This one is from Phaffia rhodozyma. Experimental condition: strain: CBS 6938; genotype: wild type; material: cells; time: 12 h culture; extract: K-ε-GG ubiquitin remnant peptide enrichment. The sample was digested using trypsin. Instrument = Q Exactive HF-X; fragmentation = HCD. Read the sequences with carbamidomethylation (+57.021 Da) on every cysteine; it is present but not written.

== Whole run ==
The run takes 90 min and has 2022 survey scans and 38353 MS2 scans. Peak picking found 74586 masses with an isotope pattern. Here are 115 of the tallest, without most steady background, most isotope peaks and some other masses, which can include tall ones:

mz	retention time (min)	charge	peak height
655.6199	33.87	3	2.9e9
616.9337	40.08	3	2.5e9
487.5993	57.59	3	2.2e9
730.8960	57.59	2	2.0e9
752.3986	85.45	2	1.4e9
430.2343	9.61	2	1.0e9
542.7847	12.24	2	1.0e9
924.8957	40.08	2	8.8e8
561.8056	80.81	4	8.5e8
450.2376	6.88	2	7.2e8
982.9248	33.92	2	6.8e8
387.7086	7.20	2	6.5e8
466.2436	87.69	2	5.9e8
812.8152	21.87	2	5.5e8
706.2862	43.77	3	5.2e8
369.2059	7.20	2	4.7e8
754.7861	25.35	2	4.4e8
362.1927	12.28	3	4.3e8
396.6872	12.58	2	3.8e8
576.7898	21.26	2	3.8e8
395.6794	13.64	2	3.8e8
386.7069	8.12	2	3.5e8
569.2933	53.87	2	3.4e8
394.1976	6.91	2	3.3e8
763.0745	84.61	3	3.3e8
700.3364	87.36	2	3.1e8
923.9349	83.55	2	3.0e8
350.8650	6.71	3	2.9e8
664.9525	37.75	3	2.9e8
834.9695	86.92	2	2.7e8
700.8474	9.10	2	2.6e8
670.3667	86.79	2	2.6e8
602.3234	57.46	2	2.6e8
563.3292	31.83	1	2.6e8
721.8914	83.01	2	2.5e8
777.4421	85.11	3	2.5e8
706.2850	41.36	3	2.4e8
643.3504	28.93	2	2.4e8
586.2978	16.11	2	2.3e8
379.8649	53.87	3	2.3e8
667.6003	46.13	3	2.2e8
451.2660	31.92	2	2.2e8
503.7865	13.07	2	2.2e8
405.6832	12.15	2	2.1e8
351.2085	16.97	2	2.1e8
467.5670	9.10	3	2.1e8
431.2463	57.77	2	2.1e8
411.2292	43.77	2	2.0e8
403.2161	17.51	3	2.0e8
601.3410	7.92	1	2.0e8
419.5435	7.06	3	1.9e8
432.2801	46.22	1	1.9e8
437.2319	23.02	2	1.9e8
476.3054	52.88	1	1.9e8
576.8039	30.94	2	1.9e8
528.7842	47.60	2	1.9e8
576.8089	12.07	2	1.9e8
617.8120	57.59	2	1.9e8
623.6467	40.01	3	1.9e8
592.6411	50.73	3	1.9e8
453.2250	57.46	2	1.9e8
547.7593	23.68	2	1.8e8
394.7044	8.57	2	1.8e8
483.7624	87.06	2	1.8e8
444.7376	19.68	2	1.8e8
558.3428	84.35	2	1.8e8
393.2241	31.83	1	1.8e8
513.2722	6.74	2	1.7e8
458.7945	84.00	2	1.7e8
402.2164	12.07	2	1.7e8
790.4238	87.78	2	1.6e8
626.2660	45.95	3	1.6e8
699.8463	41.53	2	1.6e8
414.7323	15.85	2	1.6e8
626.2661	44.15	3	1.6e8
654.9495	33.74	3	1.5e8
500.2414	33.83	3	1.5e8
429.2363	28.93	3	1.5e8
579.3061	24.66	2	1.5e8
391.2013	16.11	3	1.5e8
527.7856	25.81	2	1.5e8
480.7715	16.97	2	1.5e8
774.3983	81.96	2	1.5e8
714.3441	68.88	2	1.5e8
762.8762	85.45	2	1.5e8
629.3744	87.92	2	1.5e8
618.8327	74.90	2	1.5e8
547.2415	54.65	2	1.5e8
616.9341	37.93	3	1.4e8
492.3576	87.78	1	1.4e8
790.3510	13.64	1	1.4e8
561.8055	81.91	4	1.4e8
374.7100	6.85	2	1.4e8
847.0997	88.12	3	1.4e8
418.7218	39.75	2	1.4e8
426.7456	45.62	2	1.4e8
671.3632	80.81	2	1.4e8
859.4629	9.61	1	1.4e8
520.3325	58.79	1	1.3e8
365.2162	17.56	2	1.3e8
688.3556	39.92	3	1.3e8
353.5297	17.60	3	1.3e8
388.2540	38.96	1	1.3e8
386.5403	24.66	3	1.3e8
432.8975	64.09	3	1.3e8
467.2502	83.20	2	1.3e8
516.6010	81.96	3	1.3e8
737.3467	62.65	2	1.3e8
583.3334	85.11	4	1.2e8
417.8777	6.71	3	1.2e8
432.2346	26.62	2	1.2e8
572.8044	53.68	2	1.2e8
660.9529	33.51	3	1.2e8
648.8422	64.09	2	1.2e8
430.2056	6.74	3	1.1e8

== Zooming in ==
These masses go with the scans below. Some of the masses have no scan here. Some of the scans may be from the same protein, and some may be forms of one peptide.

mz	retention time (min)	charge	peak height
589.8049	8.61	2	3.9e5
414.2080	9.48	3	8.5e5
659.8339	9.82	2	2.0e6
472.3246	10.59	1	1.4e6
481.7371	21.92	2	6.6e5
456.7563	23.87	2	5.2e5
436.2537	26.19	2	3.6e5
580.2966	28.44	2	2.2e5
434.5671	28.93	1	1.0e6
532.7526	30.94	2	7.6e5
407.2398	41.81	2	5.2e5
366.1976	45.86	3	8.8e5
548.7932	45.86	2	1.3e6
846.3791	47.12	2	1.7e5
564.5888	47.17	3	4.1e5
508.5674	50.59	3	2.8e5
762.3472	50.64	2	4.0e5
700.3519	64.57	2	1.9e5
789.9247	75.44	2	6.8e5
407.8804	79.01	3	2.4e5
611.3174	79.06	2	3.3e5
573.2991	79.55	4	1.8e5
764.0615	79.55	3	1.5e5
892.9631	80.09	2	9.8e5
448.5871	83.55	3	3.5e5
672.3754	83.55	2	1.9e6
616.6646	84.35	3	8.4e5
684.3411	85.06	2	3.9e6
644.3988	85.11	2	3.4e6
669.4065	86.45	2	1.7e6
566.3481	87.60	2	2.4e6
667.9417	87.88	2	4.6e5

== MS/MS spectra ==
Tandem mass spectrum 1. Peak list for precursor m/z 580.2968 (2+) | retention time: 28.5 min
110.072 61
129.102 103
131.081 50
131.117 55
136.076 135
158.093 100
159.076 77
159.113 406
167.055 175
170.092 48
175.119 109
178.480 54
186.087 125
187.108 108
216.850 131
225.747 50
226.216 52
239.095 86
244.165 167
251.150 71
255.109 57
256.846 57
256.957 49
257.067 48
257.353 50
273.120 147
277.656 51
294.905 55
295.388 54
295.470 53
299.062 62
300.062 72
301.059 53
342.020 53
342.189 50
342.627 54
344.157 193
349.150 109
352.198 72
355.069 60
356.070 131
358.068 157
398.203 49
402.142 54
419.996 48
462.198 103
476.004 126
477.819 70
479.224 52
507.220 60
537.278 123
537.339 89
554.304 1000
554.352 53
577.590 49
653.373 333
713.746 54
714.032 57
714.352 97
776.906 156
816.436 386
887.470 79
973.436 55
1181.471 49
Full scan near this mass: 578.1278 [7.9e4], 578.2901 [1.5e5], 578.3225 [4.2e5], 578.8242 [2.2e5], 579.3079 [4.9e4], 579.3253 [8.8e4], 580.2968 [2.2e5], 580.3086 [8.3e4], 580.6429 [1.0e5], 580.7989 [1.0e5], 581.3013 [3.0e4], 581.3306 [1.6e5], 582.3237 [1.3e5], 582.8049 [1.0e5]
ID: SANAYVPPNAR (confidence 99%)
Protein: Protein interacting with poly(A)-binding protein (A0A0F7SFX8, Phaffia rhodozyma)
Explained peaks: y1+ (175.119); y5+ (554.304); y5++ (277.656); y6+ (653.373); y7+ (816.436); y8+ (887.470); b2+ (159.076); b3+ (273.120); b4+ (344.157); b5+ (507.220); y1-NH3+ (158.093); y3-H2O+ (342.189); y5-NH3+ (537.278); b3-H2O+ (255.109); a2+ (131.081); a5+ (479.224); int(AN) (186.087); int(NAY) (349.150); immonium Y (136.076)

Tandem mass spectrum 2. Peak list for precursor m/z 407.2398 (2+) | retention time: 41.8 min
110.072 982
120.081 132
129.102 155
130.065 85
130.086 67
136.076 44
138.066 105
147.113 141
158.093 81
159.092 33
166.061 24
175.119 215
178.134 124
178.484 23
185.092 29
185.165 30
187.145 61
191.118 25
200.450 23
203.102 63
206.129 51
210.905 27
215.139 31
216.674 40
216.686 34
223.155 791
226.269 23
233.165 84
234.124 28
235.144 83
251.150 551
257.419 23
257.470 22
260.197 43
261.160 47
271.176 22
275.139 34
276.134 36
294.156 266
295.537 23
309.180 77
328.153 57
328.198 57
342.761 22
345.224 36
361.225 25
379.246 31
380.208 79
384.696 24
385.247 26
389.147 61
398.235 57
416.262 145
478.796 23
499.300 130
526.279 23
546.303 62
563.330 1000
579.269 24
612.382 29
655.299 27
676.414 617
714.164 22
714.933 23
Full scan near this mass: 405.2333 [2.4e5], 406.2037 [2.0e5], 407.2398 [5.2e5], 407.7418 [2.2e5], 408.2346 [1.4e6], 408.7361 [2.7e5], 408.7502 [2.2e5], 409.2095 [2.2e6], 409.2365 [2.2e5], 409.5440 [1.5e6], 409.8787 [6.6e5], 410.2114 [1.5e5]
ID: HLFAGLR (confidence 99%)
Protein: U3 small nucleolar RNA-associated protein 10 (A0A0F7SYG8, Phaffia rhodozyma)
Explained peaks: y1+ (175.119); y3+ (345.224); y4+ (416.262); y5+ (563.330); y6+ (676.414); b2+ (251.150); b5+ (526.279); y1-NH3+ (158.093); y2-NH3+ (271.176); y3-NH3+ (328.198); y5-NH3+ (546.303); b3-H2O+ (380.208); a2+ (223.155); prec-H2O++ (398.235); int(LF-CO) (233.165); int(LF) (261.160); int(FAG) (276.134); immonium H (110.072); immonium F (120.081)

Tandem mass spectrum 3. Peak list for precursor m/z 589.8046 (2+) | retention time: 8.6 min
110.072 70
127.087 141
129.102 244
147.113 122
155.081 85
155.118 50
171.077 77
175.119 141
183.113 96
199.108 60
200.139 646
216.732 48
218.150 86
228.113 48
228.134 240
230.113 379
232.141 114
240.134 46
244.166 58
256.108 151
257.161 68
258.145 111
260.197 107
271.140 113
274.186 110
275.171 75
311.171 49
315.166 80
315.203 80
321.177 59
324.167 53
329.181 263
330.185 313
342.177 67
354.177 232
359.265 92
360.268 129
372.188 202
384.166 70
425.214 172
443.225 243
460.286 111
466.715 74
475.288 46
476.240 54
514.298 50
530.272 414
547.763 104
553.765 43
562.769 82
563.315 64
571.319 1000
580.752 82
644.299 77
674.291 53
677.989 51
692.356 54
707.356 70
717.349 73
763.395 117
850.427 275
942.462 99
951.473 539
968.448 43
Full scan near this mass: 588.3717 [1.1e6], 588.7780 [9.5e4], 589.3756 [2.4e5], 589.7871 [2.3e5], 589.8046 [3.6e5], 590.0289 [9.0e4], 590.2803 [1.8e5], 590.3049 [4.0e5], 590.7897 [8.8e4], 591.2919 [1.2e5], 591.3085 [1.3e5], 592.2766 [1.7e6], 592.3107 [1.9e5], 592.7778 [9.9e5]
ID: NLTSAEK(gg)SSK (confidence 99%)
Protein: KRR1 small subunit processome component (A0A0F7SJ20, Phaffia rhodozyma)
Explained peaks: y1+ (147.113); y3+ (321.177); y4+ (563.315); y5+ (692.356); y6+ (763.395); y7+ (850.427); y8+ (951.473); y8++ (476.240); b2+ (228.134); b3+ (329.181); y1-H2O+ (129.102); b3-H2O+ (311.171); a2+ (200.139); int(AEK(gg)-H2O) (425.214); int(AEK(gg)) (443.225)

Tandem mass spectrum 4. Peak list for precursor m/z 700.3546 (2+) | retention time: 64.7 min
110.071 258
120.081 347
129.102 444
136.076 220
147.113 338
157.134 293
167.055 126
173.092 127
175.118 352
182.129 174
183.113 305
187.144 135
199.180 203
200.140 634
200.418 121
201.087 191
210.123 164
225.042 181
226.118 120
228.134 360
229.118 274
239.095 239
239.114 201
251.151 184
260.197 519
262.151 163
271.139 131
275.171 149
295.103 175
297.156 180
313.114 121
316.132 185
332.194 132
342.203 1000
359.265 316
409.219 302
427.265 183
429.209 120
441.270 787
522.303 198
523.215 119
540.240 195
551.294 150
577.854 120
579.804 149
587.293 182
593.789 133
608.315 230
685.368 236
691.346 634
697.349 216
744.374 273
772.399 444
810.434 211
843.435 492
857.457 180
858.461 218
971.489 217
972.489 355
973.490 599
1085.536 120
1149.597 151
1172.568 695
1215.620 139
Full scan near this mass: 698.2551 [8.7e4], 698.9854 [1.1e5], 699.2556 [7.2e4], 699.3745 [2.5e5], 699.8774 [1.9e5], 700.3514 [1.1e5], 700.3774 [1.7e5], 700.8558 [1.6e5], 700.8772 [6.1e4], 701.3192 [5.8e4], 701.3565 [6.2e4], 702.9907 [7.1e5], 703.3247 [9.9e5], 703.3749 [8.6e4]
ID: QVSNQASYLFSR (confidence 99%)
Protein: U3 small nucleolar RNA-associated protein 10 (A0A0F7SYG8, Phaffia rhodozyma)
Explained peaks: y1+ (175.118); y2+ (262.151); y3+ (409.219); y4+ (522.303); y5+ (685.368); y6+ (772.399); y7+ (843.435); y8+ (971.489); y9+ (1085.536); y10+ (1172.568); b2+ (228.134); b4+ (429.209); b2-H2O+ (210.123); b3-H2O+ (297.156); b5-NH3+ (540.240); a2+ (200.140); prec-H2O++ (691.346); immonium F (120.081); immonium Y (136.076)

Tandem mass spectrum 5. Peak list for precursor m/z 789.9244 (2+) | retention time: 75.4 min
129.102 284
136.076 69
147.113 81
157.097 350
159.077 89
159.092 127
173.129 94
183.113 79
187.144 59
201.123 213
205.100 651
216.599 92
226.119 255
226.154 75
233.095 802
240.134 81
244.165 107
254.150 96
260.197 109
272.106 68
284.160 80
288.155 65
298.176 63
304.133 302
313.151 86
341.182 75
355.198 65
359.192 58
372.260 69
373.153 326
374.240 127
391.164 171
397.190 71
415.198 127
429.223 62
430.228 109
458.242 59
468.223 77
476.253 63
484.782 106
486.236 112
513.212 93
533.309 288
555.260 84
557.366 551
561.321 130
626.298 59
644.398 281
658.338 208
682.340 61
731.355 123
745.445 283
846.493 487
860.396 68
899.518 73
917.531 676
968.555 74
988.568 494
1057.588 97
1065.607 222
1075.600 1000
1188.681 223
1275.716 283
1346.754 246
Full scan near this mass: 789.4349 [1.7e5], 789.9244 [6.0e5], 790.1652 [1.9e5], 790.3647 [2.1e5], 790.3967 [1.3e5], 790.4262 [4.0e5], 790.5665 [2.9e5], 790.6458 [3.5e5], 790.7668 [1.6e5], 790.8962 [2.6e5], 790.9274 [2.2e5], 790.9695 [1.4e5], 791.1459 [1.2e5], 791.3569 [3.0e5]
ID: TMASLSAATTSPSLLK (confidence 99%)
Protein: U3 small nucleolar RNA-associated protein 10 (A0A0F7SYG8, Phaffia rhodozyma)
Explained peaks: y1+ (147.113); y2+ (260.197); y5+ (557.366); y6+ (644.398); y7+ (745.445); y8+ (846.493); y9+ (917.531); y10+ (988.568); y11+ (1075.600); y12+ (1188.681); y13+ (1275.716); y14+ (1346.754); b2+ (233.095); b3+ (304.133); b4+ (391.164); y1-H2O+ (129.102); y9-H2O+ (899.518); y11-H2O+ (1057.588); b4-H2O+ (373.153); b5-H2O+ (486.236); a2+ (205.100); int(AS) (159.077); int(SL-CO) (173.129); int(SL-H2O) (183.113); int(SL) (201.123); int(SLS) (288.155); int(PSL) (298.176); int(ASLS) (359.192)

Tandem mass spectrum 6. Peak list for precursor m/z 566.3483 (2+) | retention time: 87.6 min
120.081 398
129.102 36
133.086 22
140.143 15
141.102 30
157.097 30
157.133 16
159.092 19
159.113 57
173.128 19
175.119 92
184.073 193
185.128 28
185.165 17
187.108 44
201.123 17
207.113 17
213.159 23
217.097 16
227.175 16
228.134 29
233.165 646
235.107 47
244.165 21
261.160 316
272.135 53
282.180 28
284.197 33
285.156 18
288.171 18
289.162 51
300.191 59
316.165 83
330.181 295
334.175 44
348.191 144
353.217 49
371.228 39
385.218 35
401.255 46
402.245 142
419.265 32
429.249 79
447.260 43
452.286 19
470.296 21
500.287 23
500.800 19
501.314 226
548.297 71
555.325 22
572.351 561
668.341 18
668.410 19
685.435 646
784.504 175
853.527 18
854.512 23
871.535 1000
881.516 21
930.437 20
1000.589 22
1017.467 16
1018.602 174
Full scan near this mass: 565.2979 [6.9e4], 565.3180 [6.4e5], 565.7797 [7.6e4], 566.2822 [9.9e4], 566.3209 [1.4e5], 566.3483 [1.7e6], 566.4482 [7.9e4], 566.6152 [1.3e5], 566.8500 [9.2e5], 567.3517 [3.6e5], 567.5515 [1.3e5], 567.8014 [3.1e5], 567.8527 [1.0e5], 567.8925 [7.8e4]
ID: IFSVLAVINR (confidence 99%)
Protein: U3 small nucleolar RNA-associated protein 10 (A0A0F7SYG8, Phaffia rhodozyma)
Explained peaks: y1+ (175.119); y2+ (289.162); y3+ (402.245); y4+ (501.314); y5+ (572.351); y6+ (685.435); y7+ (784.504); y8+ (871.535); y9+ (1018.602); b2+ (261.160); b3+ (348.191); b4+ (447.260); y2-NH3+ (272.135); y3-NH3+ (385.218); y5-NH3+ (555.325); y6-NH3+ (668.410); y8-H2O+ (853.527); y8-NH3+ (854.512); y9-H2O+ (1000.589); y9-H2O++ (500.800); b3-H2O+ (330.181); b4-H2O+ (429.249); a2+ (233.165); a4+ (419.265); int(LA-CO) (157.133); int(SV-CO) (159.113); int(LA) (185.128); int(VL-CO) (185.165); int(SV) (187.108); int(FS-CO) (207.113); int(VL) (213.159); int(FS-H2O) (217.097); int(IN) (228.134); int(FS) (235.107); int(SVL-H2O) (282.180); int(VLA) (284.197); int(SVL) (300.191); int(FSV-H2O) (316.165); int(FSV) (334.175); int(SVLA) (371.228); immonium F (120.081)

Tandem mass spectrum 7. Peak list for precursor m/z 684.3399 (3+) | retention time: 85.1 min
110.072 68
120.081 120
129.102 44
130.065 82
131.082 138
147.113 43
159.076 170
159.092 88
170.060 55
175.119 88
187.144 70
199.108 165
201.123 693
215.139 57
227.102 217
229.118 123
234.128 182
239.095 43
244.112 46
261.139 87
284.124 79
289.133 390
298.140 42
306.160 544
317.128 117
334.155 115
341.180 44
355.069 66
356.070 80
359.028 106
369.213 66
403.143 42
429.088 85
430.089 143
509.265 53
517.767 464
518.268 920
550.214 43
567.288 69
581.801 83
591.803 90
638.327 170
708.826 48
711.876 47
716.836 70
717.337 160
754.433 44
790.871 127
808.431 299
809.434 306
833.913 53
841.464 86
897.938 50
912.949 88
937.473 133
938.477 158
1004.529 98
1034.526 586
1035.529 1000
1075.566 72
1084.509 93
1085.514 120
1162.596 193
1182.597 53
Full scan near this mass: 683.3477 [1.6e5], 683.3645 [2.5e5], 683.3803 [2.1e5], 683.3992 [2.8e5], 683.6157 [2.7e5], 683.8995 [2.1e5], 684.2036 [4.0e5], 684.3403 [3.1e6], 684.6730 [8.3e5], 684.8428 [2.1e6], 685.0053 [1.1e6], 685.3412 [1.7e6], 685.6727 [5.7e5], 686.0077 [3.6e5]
ID: SAVTLFPNHPEYWNTFK (confidence 70%)
Protein: U3 small nucleolar RNA-associated protein 10 (A0A0F7SYG8, Phaffia rhodozyma), if the peptide is right
Explained peaks: y1+ (147.113); y8+ (1084.509); y11++ (716.836); b2+ (159.076); y1-H2O+ (129.102); b4-H2O+ (341.180); a2+ (131.082); immonium H (110.072); immonium F (120.081); immonium W (159.092); y8+ 13C (1085.514)

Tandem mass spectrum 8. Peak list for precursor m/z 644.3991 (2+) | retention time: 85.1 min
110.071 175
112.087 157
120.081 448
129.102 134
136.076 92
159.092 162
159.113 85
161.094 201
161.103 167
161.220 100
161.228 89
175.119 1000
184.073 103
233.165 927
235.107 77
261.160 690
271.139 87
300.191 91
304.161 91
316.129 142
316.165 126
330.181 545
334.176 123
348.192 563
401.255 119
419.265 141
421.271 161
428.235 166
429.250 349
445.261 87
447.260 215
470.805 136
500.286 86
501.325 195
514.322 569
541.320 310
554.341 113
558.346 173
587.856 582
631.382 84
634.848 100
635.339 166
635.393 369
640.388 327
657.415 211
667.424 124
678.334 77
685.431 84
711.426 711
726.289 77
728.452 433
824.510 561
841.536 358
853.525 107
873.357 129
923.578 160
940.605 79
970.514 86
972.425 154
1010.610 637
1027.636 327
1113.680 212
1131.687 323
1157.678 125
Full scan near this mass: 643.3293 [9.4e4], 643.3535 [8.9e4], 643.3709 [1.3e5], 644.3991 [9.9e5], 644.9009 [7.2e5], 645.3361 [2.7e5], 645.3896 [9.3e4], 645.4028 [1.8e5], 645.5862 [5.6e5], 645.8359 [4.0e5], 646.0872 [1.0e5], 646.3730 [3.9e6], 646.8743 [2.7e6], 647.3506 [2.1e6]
Against scan 6, the neutral mass is about 156.10 Da heavier. Shared peaks include scan 6's b2+, b3+, b4+ and y1+. Shifted by that mass: that scan's y2+ to 445.261 (y3+ here), y3+ to 558.346 (y4+ here), y4+ to 657.415 (y5+ here), y5+ to 728.452 (y6+ here), y6+ to 841.536 (y7+ here).
ID: IFSVLAVINRR (confidence 99%)
Protein: U3 small nucleolar RNA-associated protein 10 (A0A0F7SYG8, Phaffia rhodozyma)
Explained peaks: y1+ (175.119); y3+ (445.261); y4+ (558.346); y5+ (657.415); y6+ (728.452); y7+ (841.536); y7++ (421.271); y8+ (940.605); y8++ (470.805); y9+ (1027.636); y9++ (514.322); y10++ (587.856); b2+ (261.160); b3+ (348.192); b4+ (447.260); b6+ (631.382); b10+ (1113.680); y3-NH3+ (428.235); y4-NH3+ (541.320); y5-NH3+ (640.388); y6-NH3+ (711.426); y7-NH3+ (824.510); y8-NH3+ (923.578); y9-NH3+ (1010.610); y10-NH3+ (1157.678); b3-H2O+ (330.181); b4-H2O+ (429.250); a2+ (233.165); a4+ (419.265); prec-H2O++ (635.393); int(FS) (235.107); int(SVL) (300.191); int(FSV-H2O) (316.165); int(FSV) (334.176); immonium R-NH3 (112.087); immonium F (120.081)

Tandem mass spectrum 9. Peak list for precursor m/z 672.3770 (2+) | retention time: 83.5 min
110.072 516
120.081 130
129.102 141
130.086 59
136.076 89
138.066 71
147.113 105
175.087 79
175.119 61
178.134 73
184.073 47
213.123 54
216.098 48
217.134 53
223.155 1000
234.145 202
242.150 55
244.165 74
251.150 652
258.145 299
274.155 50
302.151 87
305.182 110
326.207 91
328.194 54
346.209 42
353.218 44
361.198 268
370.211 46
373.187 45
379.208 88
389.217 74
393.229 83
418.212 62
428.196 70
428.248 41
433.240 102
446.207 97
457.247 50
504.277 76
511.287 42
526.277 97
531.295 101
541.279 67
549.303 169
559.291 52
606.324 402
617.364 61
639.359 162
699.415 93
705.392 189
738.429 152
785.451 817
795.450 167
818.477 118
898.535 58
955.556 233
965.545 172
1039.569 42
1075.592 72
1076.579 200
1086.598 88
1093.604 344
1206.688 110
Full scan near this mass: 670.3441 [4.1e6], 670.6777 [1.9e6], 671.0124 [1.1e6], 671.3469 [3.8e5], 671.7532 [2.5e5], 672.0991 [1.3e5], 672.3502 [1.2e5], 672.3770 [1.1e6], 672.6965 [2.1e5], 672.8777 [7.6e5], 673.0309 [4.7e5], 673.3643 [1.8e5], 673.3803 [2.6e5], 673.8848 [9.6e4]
ID: HIQFLVGPFASK (confidence 99%)
Protein: U3 small nucleolar RNA-associated protein 10 (A0A0F7SYG8, Phaffia rhodozyma)
Explained peaks: y1+ (147.113); y2+ (234.145); y3+ (305.182); y5+ (549.303); y6+ (606.324); y7+ (705.392); y8+ (818.477); y9+ (965.545); y10+ (1093.604); y11+ (1206.688); b2+ (251.150); b3+ (379.208); b4+ (526.277); b5+ (639.359); b6+ (738.429); b7+ (795.450); b9+ (1039.569); y1-H2O+ (129.102); y1-NH3+ (130.086); y5-H2O+ (531.295); y10-H2O+ (1075.592); y10-NH3+ (1076.579); b3-H2O+ (361.198); b9-H2O++ (511.287); a2+ (223.155); int(IQ) (242.150); int(GPF) (302.151); int(GPFA) (373.187); int(IQF) (389.217); immonium H (110.072); immonium F (120.081)

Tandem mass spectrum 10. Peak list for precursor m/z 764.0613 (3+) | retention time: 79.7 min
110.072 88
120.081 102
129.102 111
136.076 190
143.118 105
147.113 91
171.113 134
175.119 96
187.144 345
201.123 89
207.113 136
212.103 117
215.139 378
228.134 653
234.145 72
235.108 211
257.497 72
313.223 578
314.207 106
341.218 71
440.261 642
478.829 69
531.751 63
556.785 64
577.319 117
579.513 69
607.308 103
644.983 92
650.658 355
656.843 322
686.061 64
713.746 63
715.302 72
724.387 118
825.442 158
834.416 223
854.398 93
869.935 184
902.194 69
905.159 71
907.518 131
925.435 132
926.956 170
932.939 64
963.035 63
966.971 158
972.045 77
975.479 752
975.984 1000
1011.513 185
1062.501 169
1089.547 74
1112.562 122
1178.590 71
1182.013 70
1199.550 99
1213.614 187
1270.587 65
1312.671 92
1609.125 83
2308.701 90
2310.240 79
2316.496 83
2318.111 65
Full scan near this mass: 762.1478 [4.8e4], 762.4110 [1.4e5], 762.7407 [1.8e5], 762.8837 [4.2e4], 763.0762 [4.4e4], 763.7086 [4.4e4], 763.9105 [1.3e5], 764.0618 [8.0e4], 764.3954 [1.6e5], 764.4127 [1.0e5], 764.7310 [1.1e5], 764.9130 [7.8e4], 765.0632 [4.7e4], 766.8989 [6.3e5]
ID: LGGLPNAGNILAHHASQFETSR (confidence 99%)
Protein: U3 small nucleolar RNA-associated protein 10 (A0A0F7SYG8, Phaffia rhodozyma)
Explained peaks: y1+ (175.119); y7+ (854.398); y8+ (925.435); y9+ (1062.501); y9++ (531.751); y10+ (1199.550); y11+ (1270.587); y15++ (834.416); y16++ (869.935); y17++ (926.956); y18++ (975.479); b2+ (171.113); b3+ (228.134); b4+ (341.218); y18-NH3++ (966.971); a2+ (143.118); a4+ (313.223); immonium H (110.072); immonium F (120.081); y18++ 13C (975.984)

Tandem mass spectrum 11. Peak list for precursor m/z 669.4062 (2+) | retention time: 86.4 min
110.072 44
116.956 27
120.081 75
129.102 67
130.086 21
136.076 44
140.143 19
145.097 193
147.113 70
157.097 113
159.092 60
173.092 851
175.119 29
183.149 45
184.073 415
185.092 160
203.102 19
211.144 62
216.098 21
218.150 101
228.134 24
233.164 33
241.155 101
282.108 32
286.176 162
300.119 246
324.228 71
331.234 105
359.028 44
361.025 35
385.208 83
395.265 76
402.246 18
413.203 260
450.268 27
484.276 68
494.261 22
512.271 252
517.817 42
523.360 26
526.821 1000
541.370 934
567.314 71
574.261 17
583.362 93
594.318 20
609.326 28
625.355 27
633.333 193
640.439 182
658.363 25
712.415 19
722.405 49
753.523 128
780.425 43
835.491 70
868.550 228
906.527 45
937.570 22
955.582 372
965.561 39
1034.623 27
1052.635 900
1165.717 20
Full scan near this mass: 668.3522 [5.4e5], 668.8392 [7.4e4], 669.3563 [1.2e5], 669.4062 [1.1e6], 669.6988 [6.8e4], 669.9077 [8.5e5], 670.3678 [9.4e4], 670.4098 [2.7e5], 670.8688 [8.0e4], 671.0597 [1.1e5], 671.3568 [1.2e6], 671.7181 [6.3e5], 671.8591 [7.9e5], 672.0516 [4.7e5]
ID: TAIPSDLVPILAK (confidence 99%)
Protein: Protein interacting with poly(A)-binding protein (A0A0F7SFX8, Phaffia rhodozyma)
Explained peaks: y1+ (147.113); y2+ (218.150); y3+ (331.234); y5+ (541.370); y6+ (640.439); y7+ (753.523); y8+ (868.550); y9+ (955.582); y10+ (1052.635); y10++ (526.821); y11+ (1165.717); y11++ (583.362); b2+ (173.092); b3+ (286.176); y1-H2O+ (129.102); y1-NH3+ (130.086); y9-H2O+ (937.570); y10-H2O+ (1034.623); y10-H2O++ (517.817); a2+ (145.097); int(PS-CO) (157.097); int(IP-CO) (183.149); int(PS) (185.092); int(IP) (211.144); int(PSD-H2O) (282.108); int(PSD) (300.119); int(PIL) (324.228); int(PILA) (395.265); int(IPSD) (413.203); int(PSDLV) (512.271); int(PSDLVP) (609.326)

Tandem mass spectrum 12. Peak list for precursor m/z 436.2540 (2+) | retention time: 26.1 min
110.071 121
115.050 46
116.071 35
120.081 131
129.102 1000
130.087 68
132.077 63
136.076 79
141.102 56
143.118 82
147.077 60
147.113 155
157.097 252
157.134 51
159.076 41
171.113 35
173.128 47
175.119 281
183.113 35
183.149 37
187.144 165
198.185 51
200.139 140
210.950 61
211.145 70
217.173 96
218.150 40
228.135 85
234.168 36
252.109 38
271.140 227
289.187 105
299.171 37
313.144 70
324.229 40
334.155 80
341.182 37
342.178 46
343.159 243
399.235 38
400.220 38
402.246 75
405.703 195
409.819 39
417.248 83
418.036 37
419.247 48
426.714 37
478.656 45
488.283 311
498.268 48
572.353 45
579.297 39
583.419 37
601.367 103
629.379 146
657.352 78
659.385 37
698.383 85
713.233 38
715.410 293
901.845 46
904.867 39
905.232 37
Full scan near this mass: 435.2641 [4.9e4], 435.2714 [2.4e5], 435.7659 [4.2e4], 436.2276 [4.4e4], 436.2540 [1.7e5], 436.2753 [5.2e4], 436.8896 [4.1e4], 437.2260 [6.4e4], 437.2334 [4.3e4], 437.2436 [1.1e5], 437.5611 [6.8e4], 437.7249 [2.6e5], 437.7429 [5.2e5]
ID: GVNLAQAAK (confidence 99%)
Protein: KRR1 small subunit processome component (A0A0F7SJ20, Phaffia rhodozyma)
Explained peaks: y1+ (147.113); y2+ (218.150); y3+ (289.187); y4+ (417.248); y5+ (488.283); y6+ (601.367); y7+ (715.410); b2+ (157.097); b3+ (271.140); y1-NH3+ (130.087); y2-H2O+ (200.139); y4-H2O+ (399.235); y4-NH3+ (400.220); y7-NH3+ (698.383); a2+ (129.102); int(NL) (228.135); int(NLA) (299.171); int(AQAA) (342.178)

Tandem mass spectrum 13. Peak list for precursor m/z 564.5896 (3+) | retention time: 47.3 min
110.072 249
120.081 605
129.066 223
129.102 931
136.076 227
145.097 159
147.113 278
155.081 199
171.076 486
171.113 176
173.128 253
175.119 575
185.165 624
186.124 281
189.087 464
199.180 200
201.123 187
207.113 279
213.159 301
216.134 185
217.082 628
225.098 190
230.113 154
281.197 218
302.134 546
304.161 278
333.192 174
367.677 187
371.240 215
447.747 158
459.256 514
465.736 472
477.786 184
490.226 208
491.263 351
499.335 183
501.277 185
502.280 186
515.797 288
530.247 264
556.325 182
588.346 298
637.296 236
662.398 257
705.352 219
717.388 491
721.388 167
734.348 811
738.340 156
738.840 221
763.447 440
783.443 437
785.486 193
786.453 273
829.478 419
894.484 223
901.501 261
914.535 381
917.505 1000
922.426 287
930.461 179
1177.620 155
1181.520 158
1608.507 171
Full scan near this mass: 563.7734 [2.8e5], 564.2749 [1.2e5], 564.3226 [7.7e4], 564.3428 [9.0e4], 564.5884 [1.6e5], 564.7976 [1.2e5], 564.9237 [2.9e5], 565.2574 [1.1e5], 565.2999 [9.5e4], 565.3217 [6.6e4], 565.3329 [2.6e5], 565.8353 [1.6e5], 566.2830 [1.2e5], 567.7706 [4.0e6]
ID: TDTDISHSTPFGEER (confidence 99%)
Protein: Protein interacting with poly(A)-binding protein (A0A0F7SFX8, Phaffia rhodozyma)
Explained peaks: y1+ (175.119); y2+ (304.161); y4+ (490.226); y5+ (637.296); y6+ (734.348); y6++ (367.677); y8+ (922.426); y9++ (530.247); y13++ (738.340); b2+ (217.082); a2+ (189.087); immonium H (110.072); immonium F (120.081); y13++ 13C (738.840)

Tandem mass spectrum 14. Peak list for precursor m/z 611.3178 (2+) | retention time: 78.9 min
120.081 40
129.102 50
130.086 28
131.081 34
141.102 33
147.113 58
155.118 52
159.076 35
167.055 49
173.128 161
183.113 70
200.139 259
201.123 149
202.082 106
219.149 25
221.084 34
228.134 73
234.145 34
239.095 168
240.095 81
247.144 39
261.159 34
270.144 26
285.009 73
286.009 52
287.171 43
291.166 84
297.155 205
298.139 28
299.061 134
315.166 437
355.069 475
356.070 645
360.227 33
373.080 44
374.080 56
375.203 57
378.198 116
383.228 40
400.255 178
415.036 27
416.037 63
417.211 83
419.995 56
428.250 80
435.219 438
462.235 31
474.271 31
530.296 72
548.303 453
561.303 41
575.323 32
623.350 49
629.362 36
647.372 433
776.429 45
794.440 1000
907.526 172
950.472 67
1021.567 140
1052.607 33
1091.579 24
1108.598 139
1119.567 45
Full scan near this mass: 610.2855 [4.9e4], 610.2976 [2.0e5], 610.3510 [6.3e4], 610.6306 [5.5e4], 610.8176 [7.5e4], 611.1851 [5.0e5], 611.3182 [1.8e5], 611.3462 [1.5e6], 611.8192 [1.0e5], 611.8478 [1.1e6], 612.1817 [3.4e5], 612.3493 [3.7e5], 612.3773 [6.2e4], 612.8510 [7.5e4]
ID: SALSAFHDFVK (confidence 90%)
Protein: Protein interacting with poly(A)-binding protein (A0A0F7SFX8, Phaffia rhodozyma)
Explained peaks: y1+ (147.113); y8+ (950.472); b2+ (159.076); y1-H2O+ (129.102); y1-NH3+ (130.086); a2+ (131.081); immonium F (120.081)

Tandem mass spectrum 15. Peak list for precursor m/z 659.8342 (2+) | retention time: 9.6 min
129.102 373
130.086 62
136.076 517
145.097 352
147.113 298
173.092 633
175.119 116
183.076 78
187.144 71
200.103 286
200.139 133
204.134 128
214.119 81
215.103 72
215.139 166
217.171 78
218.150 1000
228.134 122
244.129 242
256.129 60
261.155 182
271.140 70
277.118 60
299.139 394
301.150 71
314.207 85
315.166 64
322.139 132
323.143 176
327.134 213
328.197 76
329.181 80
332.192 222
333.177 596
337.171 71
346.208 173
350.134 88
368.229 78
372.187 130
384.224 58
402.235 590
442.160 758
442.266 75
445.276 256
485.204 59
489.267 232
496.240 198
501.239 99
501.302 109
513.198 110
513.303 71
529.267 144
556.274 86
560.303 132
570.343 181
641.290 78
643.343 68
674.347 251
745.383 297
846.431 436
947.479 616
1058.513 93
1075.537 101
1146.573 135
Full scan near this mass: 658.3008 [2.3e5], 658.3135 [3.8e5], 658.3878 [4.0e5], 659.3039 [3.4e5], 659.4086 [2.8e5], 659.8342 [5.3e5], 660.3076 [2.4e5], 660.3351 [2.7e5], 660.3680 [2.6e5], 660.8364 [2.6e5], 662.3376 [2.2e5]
ID: TAAQTTANASPSAK (confidence 99%)
Protein: Protein interacting with poly(A)-binding protein (A0A0F7SFX8, Phaffia rhodozyma)
Explained peaks: y1+ (147.113); y2+ (218.150); y4+ (402.235); y5+ (489.267); y6+ (560.303); y7+ (674.347); y8+ (745.383); y9+ (846.431); y10+ (947.479); y11+ (1075.537); y12+ (1146.573); b2+ (173.092); b3+ (244.129); b4+ (372.187); y1-H2O+ (129.102); y1-NH3+ (130.086); y2-H2O+ (200.139); y4-H2O+ (384.224); y11-NH3+ (1058.513); y11-H2O++ (529.267); b6-H2O+ (556.274); a2+ (145.097); int(AQ) (200.103); int(ASP) (256.129); int(AAQ) (271.140); int(AQT) (301.150)

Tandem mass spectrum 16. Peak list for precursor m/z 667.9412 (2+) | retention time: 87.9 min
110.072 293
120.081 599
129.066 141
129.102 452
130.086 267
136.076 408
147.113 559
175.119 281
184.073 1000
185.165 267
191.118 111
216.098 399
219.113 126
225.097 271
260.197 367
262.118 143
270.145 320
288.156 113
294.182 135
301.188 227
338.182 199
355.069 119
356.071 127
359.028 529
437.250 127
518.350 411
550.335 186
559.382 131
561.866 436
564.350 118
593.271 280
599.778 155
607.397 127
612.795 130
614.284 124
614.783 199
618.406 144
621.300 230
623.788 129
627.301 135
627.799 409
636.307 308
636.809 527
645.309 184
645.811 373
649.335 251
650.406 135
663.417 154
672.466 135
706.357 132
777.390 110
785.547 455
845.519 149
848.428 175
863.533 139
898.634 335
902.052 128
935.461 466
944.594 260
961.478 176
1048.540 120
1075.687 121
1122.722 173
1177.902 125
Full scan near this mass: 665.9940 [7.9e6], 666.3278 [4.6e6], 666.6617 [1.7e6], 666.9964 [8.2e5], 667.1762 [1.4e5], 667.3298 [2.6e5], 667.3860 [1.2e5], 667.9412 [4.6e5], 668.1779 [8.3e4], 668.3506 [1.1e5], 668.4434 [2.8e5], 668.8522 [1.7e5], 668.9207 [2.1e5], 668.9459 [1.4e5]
ID: VLSHLILSVILK (confidence 99%)
Protein: U3 small nucleolar RNA-associated protein 10 (A0A0F7SYG8, Phaffia rhodozyma)
Explained peaks: y1+ (147.113); y2+ (260.197); y5+ (559.382); y6+ (672.466); y7+ (785.547); y8+ (898.634); y9++ (518.350); y10+ (1122.722); y10++ (561.866); y11++ (618.406); b4+ (437.250); b5+ (550.335); b6+ (663.417); b8+ (863.533); b10+ (1075.687); y1-H2O+ (129.102); y1-NH3+ (130.086); b8-H2O+ (845.519); b9-H2O+ (944.594); a2+ (185.165); int(LSH) (338.182); immonium H (110.072)

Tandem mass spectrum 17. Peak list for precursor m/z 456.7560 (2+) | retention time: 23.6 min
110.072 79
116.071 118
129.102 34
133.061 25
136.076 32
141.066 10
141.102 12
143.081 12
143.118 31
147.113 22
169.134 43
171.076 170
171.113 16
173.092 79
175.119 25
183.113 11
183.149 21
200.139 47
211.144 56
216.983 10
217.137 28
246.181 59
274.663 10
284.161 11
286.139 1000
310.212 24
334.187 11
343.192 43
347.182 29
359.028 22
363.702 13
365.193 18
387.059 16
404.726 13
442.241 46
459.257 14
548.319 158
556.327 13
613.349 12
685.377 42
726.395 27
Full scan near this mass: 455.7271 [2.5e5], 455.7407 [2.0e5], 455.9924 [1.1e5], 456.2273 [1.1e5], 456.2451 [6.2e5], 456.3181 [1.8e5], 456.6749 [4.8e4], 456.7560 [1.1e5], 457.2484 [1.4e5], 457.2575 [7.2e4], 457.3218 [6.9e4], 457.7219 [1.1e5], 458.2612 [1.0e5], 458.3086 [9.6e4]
ID: NIHPIYR (confidence 85%)
Protein: KRR1 small subunit processome component (A0A0F7SJ20, Phaffia rhodozyma)
Explained peaks: y1+ (175.119); y4+ (548.319); y4++ (274.663); y5+ (685.377); y5++ (343.192); b3+ (365.193); b3-H2O+ (347.182); a2+ (200.139); immonium H (110.072); immonium Y (136.076)

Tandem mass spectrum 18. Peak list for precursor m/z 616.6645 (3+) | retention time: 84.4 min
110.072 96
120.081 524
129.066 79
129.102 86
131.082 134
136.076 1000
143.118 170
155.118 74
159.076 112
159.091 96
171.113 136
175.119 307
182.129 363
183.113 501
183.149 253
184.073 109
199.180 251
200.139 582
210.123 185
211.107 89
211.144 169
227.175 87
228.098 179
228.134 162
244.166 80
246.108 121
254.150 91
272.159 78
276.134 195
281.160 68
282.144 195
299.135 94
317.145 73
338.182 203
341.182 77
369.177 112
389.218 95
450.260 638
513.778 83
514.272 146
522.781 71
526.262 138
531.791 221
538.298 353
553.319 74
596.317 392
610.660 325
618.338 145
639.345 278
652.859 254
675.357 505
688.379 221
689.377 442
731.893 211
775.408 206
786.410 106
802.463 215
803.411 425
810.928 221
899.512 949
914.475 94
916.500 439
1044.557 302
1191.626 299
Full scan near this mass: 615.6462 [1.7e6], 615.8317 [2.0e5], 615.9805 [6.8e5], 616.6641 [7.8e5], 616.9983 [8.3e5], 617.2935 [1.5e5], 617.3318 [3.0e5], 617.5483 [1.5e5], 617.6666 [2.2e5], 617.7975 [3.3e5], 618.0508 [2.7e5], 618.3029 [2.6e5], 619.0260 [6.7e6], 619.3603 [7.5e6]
ID: QVASSALFQLQHSLYR (confidence 99%)
Protein: U3 small nucleolar RNA-associated protein 10 (A0A0F7SYG8, Phaffia rhodozyma)
Explained peaks: y1+ (175.119); y2+ (338.182); y4+ (538.298); y5+ (675.357); y6+ (803.411); y7+ (916.500); y8+ (1044.557); y8++ (522.781); y9+ (1191.626); y9++ (596.317); y10++ (652.859); y11++ (688.379); y12++ (731.893); y13++ (775.408); y14++ (810.928); b2+ (228.134); y8-H2O++ (513.778); y8-NH3++ (514.272); b2-H2O+ (210.123); b2-NH3+ (211.107); b3-H2O+ (281.160); b3-NH3+ (282.144); b4-NH3+ (369.177); b6-H2O+ (526.262); b7-H2O+ (639.345); b8-H2O+ (786.410); b9-H2O+ (914.475); a2+ (200.139); prec-H2O+++ (610.660); int(AS-CO) (131.082); int(AS) (159.076); int(ASS-H2O) (228.098); int(ASS) (246.108); int(SAL-H2O) (254.150); int(SAL) (272.159); int(FQ) (276.134); int(ASSA) (317.145); int(LFQ) (389.218); immonium H (110.072); immonium F (120.081); immonium Y (136.076)
Further peaks fit a co-eluting peptide: GIYPLANVMVR, 2+, precursor 616.85. Ions: b2+ (171.113); y5+ (618.338); y6+ (689.377); y7+ (802.463); y8+ (899.512)

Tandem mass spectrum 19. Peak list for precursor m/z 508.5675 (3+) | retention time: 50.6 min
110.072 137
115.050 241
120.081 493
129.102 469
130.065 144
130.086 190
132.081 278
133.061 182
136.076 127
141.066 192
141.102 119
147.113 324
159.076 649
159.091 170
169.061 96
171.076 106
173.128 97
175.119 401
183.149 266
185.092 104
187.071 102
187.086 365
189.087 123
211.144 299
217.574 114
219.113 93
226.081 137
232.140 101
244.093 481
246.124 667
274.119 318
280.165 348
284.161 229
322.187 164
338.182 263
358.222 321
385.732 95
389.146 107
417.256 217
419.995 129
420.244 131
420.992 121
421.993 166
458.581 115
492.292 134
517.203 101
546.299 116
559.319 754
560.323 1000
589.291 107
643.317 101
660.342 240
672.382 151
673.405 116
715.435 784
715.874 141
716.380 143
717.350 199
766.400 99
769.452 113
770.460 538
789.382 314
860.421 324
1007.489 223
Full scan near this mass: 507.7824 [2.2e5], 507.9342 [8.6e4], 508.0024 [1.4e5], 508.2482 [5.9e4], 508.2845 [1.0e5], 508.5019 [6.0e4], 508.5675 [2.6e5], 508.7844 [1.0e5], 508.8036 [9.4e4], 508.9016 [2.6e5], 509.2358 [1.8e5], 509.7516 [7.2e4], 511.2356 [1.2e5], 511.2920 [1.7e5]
ID: SWDQFAENEK(gg)R (confidence 99%)
Protein: Protein interacting with poly(A)-binding protein (A0A0F7SFX8, Phaffia rhodozyma)
Explained peaks: y1+ (175.119); y2+ (417.256); y3+ (546.299); y4+ (660.342); y5+ (789.382); y6+ (860.421); y7+ (1007.489); b2+ (274.119); b3+ (389.146); b4+ (517.203); y4-NH3+ (643.317); a2+ (246.124); immonium F (120.081); immonium W (159.091)

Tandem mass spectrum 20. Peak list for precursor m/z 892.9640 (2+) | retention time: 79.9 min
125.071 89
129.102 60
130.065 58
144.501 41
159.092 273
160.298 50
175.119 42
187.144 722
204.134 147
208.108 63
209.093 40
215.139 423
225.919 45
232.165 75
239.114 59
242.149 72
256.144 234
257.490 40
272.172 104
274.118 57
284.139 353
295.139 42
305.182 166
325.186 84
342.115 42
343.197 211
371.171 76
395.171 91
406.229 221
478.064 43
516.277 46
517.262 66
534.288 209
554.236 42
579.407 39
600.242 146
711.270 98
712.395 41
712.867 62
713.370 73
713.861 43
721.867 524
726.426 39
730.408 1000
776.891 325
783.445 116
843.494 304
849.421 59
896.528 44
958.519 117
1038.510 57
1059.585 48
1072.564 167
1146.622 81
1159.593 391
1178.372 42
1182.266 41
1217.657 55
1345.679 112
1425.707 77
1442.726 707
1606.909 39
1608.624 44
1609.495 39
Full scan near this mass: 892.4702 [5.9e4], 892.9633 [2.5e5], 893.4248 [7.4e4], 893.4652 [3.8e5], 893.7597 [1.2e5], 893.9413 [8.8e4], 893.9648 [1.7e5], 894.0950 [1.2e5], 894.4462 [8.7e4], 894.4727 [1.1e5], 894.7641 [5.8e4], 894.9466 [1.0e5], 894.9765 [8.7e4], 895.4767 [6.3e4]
ID: TLQPWSNDLPVQTTGK (confidence 99%)
Protein: Protein interacting with poly(A)-binding protein (A0A0F7SFX8, Phaffia rhodozyma)
Explained peaks: y2+ (204.134); y3+ (305.182); y4+ (406.229); y5+ (534.288); y7+ (730.408); y8+ (843.494); y9+ (958.519); y10+ (1072.564); y11+ (1159.593); y12+ (1345.679); y13+ (1442.726); y13++ (721.867); b2+ (215.139); b3+ (343.197); y1-H2O+ (129.102); y5-H2O+ (516.277); y5-NH3+ (517.262); y7-H2O+ (712.395); y13-NH3+ (1425.707); y13-H2O++ (712.867); y14-H2O++ (776.891); b3-H2O+ (325.186); a2+ (187.144); int(LQ) (242.149); int(PW-CO) (256.144); int(WS) (274.118); int(PW) (284.139); int(PWS) (371.171); int(PWSND) (600.242); immonium W (159.092); y13-H2O++ 13C (713.370)

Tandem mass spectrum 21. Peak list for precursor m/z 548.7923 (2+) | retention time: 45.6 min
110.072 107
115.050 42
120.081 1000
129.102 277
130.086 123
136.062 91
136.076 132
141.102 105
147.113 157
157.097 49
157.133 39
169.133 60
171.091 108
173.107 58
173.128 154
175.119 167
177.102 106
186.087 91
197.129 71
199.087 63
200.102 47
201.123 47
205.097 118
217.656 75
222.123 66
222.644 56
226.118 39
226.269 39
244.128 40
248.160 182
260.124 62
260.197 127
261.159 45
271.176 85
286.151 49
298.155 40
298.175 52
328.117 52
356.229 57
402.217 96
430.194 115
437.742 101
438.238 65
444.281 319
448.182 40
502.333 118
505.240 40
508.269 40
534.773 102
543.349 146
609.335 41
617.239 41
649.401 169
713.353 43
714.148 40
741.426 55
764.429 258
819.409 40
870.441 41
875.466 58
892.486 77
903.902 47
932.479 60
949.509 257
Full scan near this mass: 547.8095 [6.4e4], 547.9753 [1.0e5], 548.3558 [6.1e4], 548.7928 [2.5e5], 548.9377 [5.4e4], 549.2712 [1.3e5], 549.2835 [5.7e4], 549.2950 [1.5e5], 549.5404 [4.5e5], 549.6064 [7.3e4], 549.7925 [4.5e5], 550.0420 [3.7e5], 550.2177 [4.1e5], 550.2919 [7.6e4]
ID: FGQDFK(gg)LK (confidence 99%)
Protein: Protein interacting with poly(A)-binding protein (A0A0F7SFX8, Phaffia rhodozyma)
Explained peaks: y1+ (147.113); y2+ (260.197); y3+ (502.333); y4+ (649.401); y5+ (764.429); y6+ (892.486); y7+ (949.509); b2+ (205.097); b4+ (448.182); y1-H2O+ (129.102); y1-NH3+ (130.086); y6-NH3+ (875.466); y6-H2O++ (437.742); y6-NH3++ (438.238); a2+ (177.102); int(GQ) (186.087); int(K(gg)L) (356.229); int(DFK(gg)) (505.240); immonium F (120.081)

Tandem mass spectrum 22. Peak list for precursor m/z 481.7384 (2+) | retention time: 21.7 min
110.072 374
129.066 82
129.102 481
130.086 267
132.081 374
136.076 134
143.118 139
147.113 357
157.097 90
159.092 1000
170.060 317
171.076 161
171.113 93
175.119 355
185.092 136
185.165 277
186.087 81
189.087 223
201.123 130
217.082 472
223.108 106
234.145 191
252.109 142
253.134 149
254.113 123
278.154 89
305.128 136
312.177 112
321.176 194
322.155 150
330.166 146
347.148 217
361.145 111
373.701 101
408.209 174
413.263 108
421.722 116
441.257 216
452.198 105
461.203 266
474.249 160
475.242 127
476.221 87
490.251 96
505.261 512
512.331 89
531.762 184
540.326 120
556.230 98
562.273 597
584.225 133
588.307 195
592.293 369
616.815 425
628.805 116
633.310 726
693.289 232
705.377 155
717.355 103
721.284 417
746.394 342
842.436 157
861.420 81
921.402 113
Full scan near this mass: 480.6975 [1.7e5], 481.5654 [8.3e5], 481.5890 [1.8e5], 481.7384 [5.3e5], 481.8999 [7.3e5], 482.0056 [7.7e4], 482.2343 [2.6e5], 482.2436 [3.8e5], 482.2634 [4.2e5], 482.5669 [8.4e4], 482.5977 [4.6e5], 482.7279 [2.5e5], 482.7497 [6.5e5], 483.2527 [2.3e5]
ID: TDLASYHR (confidence 99%)
Protein: GATA-4/5/6 transcription factors (A0A0F7SGI8, Phaffia rhodozyma)
Explained peaks: y1+ (175.119); y2+ (312.177); y3+ (475.242); y4+ (562.273); y5+ (633.310); y6+ (746.394); y6++ (373.701); y7+ (861.420); b2+ (217.082); b3+ (330.166); a2+ (189.087); immonium H (110.072); immonium Y (136.076)
Further peaks fit a co-eluting peptide: WYNHHLSPSSSK, 3+, precursor 481.57. Ions: y1+ (147.113); y2+ (234.145); y3+ (321.176); y4+ (408.209); y5+ (505.261); y6+ (592.293); y7+ (705.377); y8+ (842.436)

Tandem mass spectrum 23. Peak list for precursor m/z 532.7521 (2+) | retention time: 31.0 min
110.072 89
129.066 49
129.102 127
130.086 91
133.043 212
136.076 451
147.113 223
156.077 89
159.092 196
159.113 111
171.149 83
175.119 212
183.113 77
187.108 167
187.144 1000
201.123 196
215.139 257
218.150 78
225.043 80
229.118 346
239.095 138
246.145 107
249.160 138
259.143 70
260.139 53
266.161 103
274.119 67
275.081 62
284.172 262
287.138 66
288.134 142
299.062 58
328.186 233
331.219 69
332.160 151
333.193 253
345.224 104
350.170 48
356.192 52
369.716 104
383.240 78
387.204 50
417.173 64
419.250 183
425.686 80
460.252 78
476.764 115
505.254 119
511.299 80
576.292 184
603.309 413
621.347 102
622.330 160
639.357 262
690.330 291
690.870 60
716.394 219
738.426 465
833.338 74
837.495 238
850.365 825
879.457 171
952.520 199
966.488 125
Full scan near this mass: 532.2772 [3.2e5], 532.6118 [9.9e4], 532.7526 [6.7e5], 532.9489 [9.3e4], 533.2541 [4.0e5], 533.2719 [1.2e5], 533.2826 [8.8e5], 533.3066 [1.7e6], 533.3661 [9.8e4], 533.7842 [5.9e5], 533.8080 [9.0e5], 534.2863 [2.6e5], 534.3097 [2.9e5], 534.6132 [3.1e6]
ID: TLCNACGLR (confidence 99%)
Protein: GATA-4/5/6 transcription factors (A0A0F7SGI8, Phaffia rhodozyma)
Explained peaks: y1+ (175.119); y3+ (345.224); y4+ (505.254); y5+ (576.292); y6+ (690.330); y7+ (850.365); y7++ (425.686); b2+ (215.139); y7-NH3+ (833.338); y7-NH3++ (417.173); a2+ (187.144); immonium C(cam) (133.043)
Further peaks fit a co-eluting peptide: LDVVQQVHK, 2+, precursor 533.31. Ions: y1+ (147.113); b2+ (229.118); y2+ (284.172); b3+ (328.186); y3+ (383.240); y4+ (511.299); y5+ (639.357); y6+ (738.426); y7+ (837.495); y8+ (952.520)

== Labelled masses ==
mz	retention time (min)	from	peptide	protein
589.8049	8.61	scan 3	NLTSAEK(gg)SSK	KRR1 small subunit processome component (A0A0F7SJ20)
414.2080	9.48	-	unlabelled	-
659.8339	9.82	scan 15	TAAQTTANASPSAK	Protein interacting with poly(A)-binding protein (A0A0F7SFX8)
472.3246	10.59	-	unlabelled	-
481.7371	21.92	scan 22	TDLASYHR	GATA-4/5/6 transcription factors (A0A0F7SGI8)
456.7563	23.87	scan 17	NIHPIYR	KRR1 small subunit processome component (A0A0F7SJ20)
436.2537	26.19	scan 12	GVNLAQAAK	KRR1 small subunit processome component (A0A0F7SJ20)
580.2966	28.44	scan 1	SANAYVPPNAR	Protein interacting with poly(A)-binding protein (A0A0F7SFX8)
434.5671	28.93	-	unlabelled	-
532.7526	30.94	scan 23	TLCNACGLR	GATA-4/5/6 transcription factors (A0A0F7SGI8)
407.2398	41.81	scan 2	HLFAGLR	U3 small nucleolar RNA-associated protein 10 (A0A0F7SYG8)
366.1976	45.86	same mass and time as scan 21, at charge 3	FGQDFK(gg)LK	Protein interacting with poly(A)-binding protein (A0A0F7SFX8)
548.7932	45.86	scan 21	FGQDFK(gg)LK	Protein interacting with poly(A)-binding protein (A0A0F7SFX8)
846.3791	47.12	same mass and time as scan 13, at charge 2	TDTDISHSTPFGEER	Protein interacting with poly(A)-binding protein (A0A0F7SFX8)
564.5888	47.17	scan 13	TDTDISHSTPFGEER	Protein interacting with poly(A)-binding protein (A0A0F7SFX8)
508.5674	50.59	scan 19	SWDQFAENEK(gg)R	Protein interacting with poly(A)-binding protein (A0A0F7SFX8)
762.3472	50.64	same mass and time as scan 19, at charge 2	SWDQFAENEK(gg)R	Protein interacting with poly(A)-binding protein (A0A0F7SFX8)
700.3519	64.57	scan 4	QVSNQASYLFSR	U3 small nucleolar RNA-associated protein 10 (A0A0F7SYG8)
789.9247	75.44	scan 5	TMASLSAATTSPSLLK	U3 small nucleolar RNA-associated protein 10 (A0A0F7SYG8)
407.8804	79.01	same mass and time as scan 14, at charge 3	SALSAFHDFVK	Protein interacting with poly(A)-binding protein (A0A0F7SFX8)
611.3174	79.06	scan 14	SALSAFHDFVK	Protein interacting with poly(A)-binding protein (A0A0F7SFX8)
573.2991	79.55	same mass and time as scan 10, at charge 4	LGGLPNAGNILAHHASQFETSR	U3 small nucleolar RNA-associated protein 10 (A0A0F7SYG8)
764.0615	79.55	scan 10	LGGLPNAGNILAHHASQFETSR	U3 small nucleolar RNA-associated protein 10 (A0A0F7SYG8)
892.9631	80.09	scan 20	TLQPWSNDLPVQTTGK	Protein interacting with poly(A)-binding protein (A0A0F7SFX8)
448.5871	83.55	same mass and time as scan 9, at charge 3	HIQFLVGPFASK	U3 small nucleolar RNA-associated protein 10 (A0A0F7SYG8)
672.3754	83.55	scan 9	HIQFLVGPFASK	U3 small nucleolar RNA-associated protein 10 (A0A0F7SYG8)
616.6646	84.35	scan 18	QVASSALFQLQHSLYR	U3 small nucleolar RNA-associated protein 10 (A0A0F7SYG8)
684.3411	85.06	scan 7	SAVTLFPNHPEYWNTFK (uncertain)	U3 small nucleolar RNA-associated protein 10 (A0A0F7SYG8), if the peptide is right
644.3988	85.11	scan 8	IFSVLAVINRR	U3 small nucleolar RNA-associated protein 10 (A0A0F7SYG8)
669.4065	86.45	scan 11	TAIPSDLVPILAK	Protein interacting with poly(A)-binding protein (A0A0F7SFX8)
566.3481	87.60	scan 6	IFSVLAVINR	U3 small nucleolar RNA-associated protein 10 (A0A0F7SYG8)
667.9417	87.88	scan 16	VLSHLILSVILK	U3 small nucleolar RNA-associated protein 10 (A0A0F7SYG8)

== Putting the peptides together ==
- Scans 1, 11, 13, 14, 15, 19, 20 and 21: 8 peptides of Protein interacting with poly(A)-binding protein (A0A0F7SFX8, Phaffia rhodozyma). These scans cover residues 290-320, 338-348, 420-430, 510-520, 551-571 and 592-605 of its 1051 residues.
- Scans 2, 4, 5, 6, 8, 9, 10, 16 and 18: 9 peptides of U3 small nucleolar RNA-associated protein 10 (A0A0F7SYG8, Phaffia rhodozyma). These scans cover residues 25-36, 329-350, 572-583, 690-701, 814-820, 1069-1084, 1627-1637 and 1963-1978 of its 2064 residues. Scan 7 may belong here too.
- Scans 3, 12 and 17: 3 peptides of KRR1 small subunit processome component (A0A0F7SJ20, Phaffia rhodozyma). These scans cover residues 126-134, 212-218 and 250-259 of its 400 residues.
- Scans 22 and 23: 2 peptides of GATA-4/5/6 transcription factors (A0A0F7SGI8, Phaffia rhodozyma). These scans cover residues 162-169 and 556-564 of its 619 residues.